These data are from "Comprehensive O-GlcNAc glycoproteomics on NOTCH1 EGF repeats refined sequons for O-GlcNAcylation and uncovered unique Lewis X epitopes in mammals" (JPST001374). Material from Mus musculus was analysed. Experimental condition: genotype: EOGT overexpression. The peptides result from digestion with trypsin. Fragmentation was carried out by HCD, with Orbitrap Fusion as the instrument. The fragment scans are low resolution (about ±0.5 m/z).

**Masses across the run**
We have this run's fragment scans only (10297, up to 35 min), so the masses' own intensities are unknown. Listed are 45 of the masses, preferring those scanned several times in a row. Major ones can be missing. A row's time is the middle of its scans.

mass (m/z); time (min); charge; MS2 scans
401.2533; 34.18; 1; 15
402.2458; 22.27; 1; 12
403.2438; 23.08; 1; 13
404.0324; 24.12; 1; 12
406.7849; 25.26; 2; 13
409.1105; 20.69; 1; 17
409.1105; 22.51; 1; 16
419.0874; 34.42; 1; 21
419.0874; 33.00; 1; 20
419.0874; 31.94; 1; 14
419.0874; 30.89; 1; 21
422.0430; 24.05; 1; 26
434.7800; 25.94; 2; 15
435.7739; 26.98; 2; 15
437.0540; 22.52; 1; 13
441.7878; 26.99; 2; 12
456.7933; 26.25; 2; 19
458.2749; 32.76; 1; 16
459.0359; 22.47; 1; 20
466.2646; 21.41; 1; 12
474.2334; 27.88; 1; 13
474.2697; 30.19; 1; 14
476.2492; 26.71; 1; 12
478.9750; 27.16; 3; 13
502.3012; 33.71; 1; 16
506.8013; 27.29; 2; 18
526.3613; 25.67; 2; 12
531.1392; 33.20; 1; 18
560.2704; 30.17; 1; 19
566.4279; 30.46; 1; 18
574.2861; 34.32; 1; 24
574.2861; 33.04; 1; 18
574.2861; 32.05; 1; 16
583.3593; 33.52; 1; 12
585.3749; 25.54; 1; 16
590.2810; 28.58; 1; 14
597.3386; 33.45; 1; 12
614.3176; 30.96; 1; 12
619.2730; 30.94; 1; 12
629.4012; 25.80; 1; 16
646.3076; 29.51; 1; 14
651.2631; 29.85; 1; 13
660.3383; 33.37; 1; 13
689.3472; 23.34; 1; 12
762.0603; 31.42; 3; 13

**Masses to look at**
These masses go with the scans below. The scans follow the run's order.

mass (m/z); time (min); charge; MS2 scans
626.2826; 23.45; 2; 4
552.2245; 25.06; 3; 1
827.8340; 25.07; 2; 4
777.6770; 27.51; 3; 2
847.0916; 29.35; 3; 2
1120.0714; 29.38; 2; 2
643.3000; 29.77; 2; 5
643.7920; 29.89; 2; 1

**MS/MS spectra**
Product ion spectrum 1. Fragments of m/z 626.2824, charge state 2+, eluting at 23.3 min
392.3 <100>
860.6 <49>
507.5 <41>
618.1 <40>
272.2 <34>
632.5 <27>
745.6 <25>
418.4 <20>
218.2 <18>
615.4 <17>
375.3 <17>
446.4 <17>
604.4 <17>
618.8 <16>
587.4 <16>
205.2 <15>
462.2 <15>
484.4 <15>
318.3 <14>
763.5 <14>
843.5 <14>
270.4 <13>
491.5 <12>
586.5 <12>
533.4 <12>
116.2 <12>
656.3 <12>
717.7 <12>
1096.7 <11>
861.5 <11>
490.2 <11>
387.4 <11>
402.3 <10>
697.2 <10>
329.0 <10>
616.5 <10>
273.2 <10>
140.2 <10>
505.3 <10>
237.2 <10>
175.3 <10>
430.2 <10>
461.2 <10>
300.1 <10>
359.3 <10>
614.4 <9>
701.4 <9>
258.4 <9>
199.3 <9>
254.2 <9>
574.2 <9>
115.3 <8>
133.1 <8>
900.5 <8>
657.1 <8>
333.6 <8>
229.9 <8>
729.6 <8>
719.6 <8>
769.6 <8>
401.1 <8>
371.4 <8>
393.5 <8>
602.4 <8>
Explained peaks: y3+ 392.3, b7+ 860.6, y4+ 507.5, b5+ 632.5, b6+ 745.6, a3+ 418.4, b5-NH3+ 615.4, y3-NH3+ 375.3, b3+ 446.4, y2-NH3+ 318.3, b7-NH3+ 843.5, b4+ 533.4, b7+ iso1 861.5, y1+ 175.3, b5-H2O+ 614.4, b8-NH3+ 900.5, y6+ 719.6, y3+ iso1 393.5, y5-H2O+ 602.4
Interpretation: RC[Carbamidomethyl]ESVIN[Deamidated]GC[Carbamidomethyl]R (prob. 99%)

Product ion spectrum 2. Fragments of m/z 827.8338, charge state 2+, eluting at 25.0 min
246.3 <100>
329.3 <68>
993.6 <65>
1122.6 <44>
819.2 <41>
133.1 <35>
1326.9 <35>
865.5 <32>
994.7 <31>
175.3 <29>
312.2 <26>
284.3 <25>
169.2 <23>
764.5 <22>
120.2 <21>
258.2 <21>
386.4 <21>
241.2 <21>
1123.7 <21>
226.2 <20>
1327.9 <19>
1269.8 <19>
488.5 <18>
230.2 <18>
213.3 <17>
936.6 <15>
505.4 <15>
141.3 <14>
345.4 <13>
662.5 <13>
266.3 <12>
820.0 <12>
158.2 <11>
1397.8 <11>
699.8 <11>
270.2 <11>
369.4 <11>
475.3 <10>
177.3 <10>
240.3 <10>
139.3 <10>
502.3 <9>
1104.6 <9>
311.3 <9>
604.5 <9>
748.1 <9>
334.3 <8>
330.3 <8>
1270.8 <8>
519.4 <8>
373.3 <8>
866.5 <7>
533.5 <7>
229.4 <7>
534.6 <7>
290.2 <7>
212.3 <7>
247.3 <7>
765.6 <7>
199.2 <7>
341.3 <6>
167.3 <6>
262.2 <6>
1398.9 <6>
Explained peaks: y2+ 246.3, b3+ 329.3, y9+ 993.6, y10+ 1122.6, prec-H2O++ 819.2, a1+ 133.1, y12+ 1326.9, y7+ 865.5, y9+ iso1 994.7, y1+ 175.3, y6+ 764.5, immonium F 120.2, b2+ 258.2, b4+ 386.4, y10+ iso1 1123.7, y12+ iso1 1327.9, y11+ 1269.8, y9-H2O++ 488.5, a2+ 230.2, y8+ 936.6, a5+ 505.4, b6+ 662.5, y1-NH3+ 158.2, y13+ 1397.8, y13++ 699.8, y4+ 475.3, b2-H2O+ 240.3, y10-H2O+ 1104.6, b3-H2O+ 311.3, y5+ 604.5, y14++ 748.1, y11+ iso1 1270.8, y7+ iso1 866.5, b5+ 533.5, y2-NH3+ 229.4, y6+ iso1 765.6, y13+ iso1 1398.9
Interpretation: C[Carbamidomethyl]PAGFEGATC[Carbamidomethyl]ENDAR (prob. 99%)

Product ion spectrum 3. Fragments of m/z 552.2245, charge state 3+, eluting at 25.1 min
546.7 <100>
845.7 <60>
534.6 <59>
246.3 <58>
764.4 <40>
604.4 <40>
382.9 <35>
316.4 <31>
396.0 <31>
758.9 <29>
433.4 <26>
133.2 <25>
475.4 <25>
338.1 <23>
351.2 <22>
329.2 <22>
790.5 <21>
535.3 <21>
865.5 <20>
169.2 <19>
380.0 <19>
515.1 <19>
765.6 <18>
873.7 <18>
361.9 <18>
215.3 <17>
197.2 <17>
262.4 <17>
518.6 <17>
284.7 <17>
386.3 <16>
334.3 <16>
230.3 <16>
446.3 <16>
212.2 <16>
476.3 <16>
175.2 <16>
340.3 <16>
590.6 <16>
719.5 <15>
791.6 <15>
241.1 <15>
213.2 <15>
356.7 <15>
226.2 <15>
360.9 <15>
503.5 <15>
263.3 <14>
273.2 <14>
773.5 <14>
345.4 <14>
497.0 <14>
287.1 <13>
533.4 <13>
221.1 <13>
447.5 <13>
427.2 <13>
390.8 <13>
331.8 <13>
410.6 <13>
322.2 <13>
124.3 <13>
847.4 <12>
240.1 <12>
The same neutral mass as scan 2, at another charge and at about the same time. The peaks in common include that scan's b4+, b5+, y1+, y2+, y4+, y5+, y6+ and y7+.
Explained peaks: y2+ 246.3, y6+ 764.4, y5+ 604.4, y6++ 382.9, b8++ 396.0, y7++ 433.4, y4+ 475.4, b3+ 329.2, b8+ 790.5, y7+ 865.5, b4+ 386.3, a2+ 230.3, b9++ 446.3, y1+ 175.2, b5+ 533.4
Interpretation: C[Carbamidomethyl]PAGFEGATC[Carbamidomethyl]ENDAR (prob. 99%)

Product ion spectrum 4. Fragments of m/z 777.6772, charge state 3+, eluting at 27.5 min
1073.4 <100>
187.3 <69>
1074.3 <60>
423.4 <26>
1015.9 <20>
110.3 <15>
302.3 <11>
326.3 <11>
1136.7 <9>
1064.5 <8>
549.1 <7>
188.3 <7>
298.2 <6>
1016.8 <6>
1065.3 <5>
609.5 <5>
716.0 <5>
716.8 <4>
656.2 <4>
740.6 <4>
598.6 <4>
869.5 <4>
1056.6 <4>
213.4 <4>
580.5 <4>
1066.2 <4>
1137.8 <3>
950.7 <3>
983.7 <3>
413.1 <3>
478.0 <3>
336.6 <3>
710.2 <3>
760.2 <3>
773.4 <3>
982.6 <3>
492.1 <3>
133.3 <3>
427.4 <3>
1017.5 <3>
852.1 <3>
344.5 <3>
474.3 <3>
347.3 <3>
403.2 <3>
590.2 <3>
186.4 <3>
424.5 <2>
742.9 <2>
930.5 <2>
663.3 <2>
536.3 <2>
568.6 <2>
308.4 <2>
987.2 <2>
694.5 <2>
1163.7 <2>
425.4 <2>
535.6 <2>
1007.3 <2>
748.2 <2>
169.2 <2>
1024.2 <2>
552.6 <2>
Explained peaks: b19++ 1073.4, y2+ 187.3, b18++ 1015.9, immonium H 110.3, y3+ 302.3, b4-H2O+ 326.3, y10+ 1136.7, b10++ 549.1, y6+ 609.5, b7+ 740.6, b11++ 598.6, b8+ 869.5, b6+ 580.5, b9+ 982.6, y2-H2O+ 169.2
Interpretation: GTQGVHC[Carbamidomethyl]EINVDDC[Carbamidomethyl]HPPLDPA (prob. 99%)

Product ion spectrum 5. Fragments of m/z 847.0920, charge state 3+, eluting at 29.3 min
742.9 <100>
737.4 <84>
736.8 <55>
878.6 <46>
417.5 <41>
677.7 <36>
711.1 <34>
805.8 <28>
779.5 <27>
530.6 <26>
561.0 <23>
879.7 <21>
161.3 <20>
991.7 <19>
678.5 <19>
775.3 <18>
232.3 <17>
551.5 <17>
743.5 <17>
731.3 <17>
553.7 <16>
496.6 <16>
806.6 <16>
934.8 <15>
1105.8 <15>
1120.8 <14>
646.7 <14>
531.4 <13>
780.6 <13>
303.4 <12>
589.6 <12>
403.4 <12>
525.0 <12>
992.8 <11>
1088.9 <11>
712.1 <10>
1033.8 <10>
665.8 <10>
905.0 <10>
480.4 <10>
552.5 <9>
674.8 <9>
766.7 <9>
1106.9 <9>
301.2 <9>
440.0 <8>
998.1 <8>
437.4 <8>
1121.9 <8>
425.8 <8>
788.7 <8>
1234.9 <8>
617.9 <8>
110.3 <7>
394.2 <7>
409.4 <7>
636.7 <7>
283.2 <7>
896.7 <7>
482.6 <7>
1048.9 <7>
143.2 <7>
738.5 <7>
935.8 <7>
Explained peaks: b8+ 878.6, b7+ 779.5, b8+ iso1 879.7, y9+ 991.7, y14++ or b14++ 775.3, b5+ 551.5, b9++ or y9++ 496.6, y20++ or b10+ 1120.8, b12++ 646.7, b7+ iso1 780.6, b11++ 589.6, y9+ iso1 992.8, b19++ 1033.8, b16++ 905.0, b8++ 440.0, b18++ 998.1, b4+ 437.4, immonium H 110.3, a4+ 409.4, a2+ 143.2
Interpretation: LGEHNIN[Deamidated]VLEGNEQFIDAAN[Deamidated]IVK (prob. 50%) / LGEHN[Deamidated]INVLEGNEQFIDAAN[Deamidated]IVK (prob. 30%)

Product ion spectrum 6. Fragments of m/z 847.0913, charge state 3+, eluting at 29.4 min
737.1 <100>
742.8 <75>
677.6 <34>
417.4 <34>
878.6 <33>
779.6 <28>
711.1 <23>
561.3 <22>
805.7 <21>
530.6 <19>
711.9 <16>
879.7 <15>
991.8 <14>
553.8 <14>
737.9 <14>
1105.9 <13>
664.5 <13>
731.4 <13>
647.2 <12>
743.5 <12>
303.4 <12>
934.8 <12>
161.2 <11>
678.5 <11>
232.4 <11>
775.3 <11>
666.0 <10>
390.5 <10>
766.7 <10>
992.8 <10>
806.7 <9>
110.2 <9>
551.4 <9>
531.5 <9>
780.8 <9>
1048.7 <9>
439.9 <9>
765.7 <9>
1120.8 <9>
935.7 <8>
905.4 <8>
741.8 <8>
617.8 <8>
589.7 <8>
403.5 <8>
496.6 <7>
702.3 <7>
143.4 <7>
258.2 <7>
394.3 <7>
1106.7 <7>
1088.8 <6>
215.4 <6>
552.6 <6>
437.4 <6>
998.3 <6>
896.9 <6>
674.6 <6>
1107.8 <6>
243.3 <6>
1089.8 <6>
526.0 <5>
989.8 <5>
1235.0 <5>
Explained peaks: b8+ 878.6, b7+ 779.6, b10++ 561.3, b8+ iso1 879.7, y9+ 991.8, b6+ 664.5, y7+ 731.4, y14++ or b14++ 775.3, b7++ 390.5, y9+ iso1 992.8, immonium H 110.2, b5+ 551.4, b7+ iso1 780.8, b8++ 439.9, b10+ or y20++ 1120.8, b11++ 589.7, a2+ 143.4, b4+ 437.4, b18++ 998.3
Interpretation: LGEHNIN[Deamidated]VLEGNEQFIDAAN[Deamidated]IVK (prob. 85%) / LGEHN[Deamidated]INVLEGNEQFIDAAN[Deamidated]IVK (prob. 5%)

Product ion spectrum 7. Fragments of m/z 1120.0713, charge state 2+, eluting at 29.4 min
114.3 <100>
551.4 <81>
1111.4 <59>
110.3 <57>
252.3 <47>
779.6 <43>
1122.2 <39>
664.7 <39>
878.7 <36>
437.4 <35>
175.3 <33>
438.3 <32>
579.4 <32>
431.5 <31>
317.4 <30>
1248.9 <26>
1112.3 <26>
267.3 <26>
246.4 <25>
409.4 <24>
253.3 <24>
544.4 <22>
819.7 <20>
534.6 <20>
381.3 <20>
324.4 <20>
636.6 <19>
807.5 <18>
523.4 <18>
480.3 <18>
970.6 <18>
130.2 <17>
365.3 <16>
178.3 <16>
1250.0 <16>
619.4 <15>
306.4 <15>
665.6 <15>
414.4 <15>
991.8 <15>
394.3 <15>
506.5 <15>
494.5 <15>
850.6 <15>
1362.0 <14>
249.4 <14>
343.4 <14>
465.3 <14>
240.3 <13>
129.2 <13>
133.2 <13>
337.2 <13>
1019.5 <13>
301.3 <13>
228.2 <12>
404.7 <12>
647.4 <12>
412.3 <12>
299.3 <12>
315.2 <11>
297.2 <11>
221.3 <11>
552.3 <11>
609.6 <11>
Explained peaks: no ion series assigned
Interpretation: unassigned

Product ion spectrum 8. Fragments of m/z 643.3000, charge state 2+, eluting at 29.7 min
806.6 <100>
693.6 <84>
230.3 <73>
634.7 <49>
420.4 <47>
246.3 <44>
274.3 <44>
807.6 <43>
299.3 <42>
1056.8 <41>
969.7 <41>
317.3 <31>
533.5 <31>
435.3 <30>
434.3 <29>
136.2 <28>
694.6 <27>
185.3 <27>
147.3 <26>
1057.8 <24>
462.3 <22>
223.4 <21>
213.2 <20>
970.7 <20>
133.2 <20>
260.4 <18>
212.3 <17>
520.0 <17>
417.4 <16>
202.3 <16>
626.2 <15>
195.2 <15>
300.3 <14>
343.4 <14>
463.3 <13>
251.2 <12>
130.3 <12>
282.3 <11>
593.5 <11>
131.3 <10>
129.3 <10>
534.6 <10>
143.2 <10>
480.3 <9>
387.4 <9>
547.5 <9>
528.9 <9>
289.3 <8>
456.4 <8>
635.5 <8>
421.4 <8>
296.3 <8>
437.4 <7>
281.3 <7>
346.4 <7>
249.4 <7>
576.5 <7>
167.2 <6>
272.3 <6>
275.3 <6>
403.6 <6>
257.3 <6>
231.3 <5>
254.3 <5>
Explained peaks: y6+ 806.6, y5+ 693.6, b2+ 230.3, prec-H2O++ 634.7, y3+ 420.4, y6+ iso1 807.6, b3-H2O+ 299.3, y8+ 1056.8, y7+ 969.7, b3+ 317.3, y4+ 533.5, immonium Y 136.2, y5+ iso1 694.6, y1+ 147.3, y8+ iso1 1057.8, b4-H2O+ 462.3, b2-NH3+ 213.2, y7+ iso1 970.7, y2+ 260.4, b2-H2O+ 212.3, a2+ 202.3, y1-NH3+ 130.3, b5+ 593.5, y1-H2O+ 129.3, y4+ iso1 534.6, b4+ 480.3, y8++ 528.9, a3+ 289.3, y3+ iso1 421.4, b5-NH3+ 576.5
Interpretation: DNSYLC[Carbamidomethyl]LC[Carbamidomethyl]LK (prob. 99%)

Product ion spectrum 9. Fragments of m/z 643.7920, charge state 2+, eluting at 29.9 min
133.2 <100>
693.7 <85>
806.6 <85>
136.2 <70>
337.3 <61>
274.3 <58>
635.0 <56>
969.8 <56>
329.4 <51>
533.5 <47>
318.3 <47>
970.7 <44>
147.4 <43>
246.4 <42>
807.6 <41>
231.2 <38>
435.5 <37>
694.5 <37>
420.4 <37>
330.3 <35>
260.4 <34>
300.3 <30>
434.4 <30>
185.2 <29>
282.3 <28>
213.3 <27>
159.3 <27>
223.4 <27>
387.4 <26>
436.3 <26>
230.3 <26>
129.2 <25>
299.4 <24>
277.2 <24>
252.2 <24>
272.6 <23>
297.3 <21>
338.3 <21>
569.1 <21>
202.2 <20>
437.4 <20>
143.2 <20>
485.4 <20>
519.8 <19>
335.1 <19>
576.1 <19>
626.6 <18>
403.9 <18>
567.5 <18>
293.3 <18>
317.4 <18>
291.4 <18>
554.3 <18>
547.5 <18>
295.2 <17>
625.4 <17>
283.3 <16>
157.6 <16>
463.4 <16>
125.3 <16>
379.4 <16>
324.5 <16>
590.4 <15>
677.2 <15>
Against scan 8, the neutral mass is about 0.98 Da heavier. Shared peaks include scan 8's y1+, y2+, y3+, y4+, y5+, y6+ and y7+.
Explained peaks: y5+ 693.7, y6+ 806.6, immonium Y 136.2, prec-H2O++ 635.0, y7+ 969.8, y4+ 533.5, b3+ 318.3, y7+ iso1 970.7, y1+ 147.4, y6+ iso1 807.6, b2+ 231.2, y5+ iso1 694.5, y3+ 420.4, y2+ 260.4, b3-H2O+ 300.3, b2-H2O+ 213.3, y7++ 485.4, y6++ 403.9, b4-H2O+ 463.4
Interpretation: DN[Deamidated]SYLC[Carbamidomethyl]LC[Carbamidomethyl]LK (prob. 98%)

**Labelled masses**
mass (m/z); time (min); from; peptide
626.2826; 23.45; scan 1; RC[Carbamidomethyl]ESVIN[Deamidated]GC[Carbamidomethyl]R
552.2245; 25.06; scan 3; C[Carbamidomethyl]PAGFEGATC[Carbamidomethyl]ENDAR
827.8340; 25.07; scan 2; C[Carbamidomethyl]PAGFEGATC[Carbamidomethyl]ENDAR
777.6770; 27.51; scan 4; GTQGVHC[Carbamidomethyl]EINVDDC[Carbamidomethyl]HPPLDPA
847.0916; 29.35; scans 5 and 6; LGEHNIN[Deamidated]VLEGNEQFIDAAN[Deamidated]IVK (site uncertain)
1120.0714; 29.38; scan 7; unknown
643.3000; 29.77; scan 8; DNSYLC[Carbamidomethyl]LC[Carbamidomethyl]LK
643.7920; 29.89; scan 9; DN[Deamidated]SYLC[Carbamidomethyl]LC[Carbamidomethyl]LK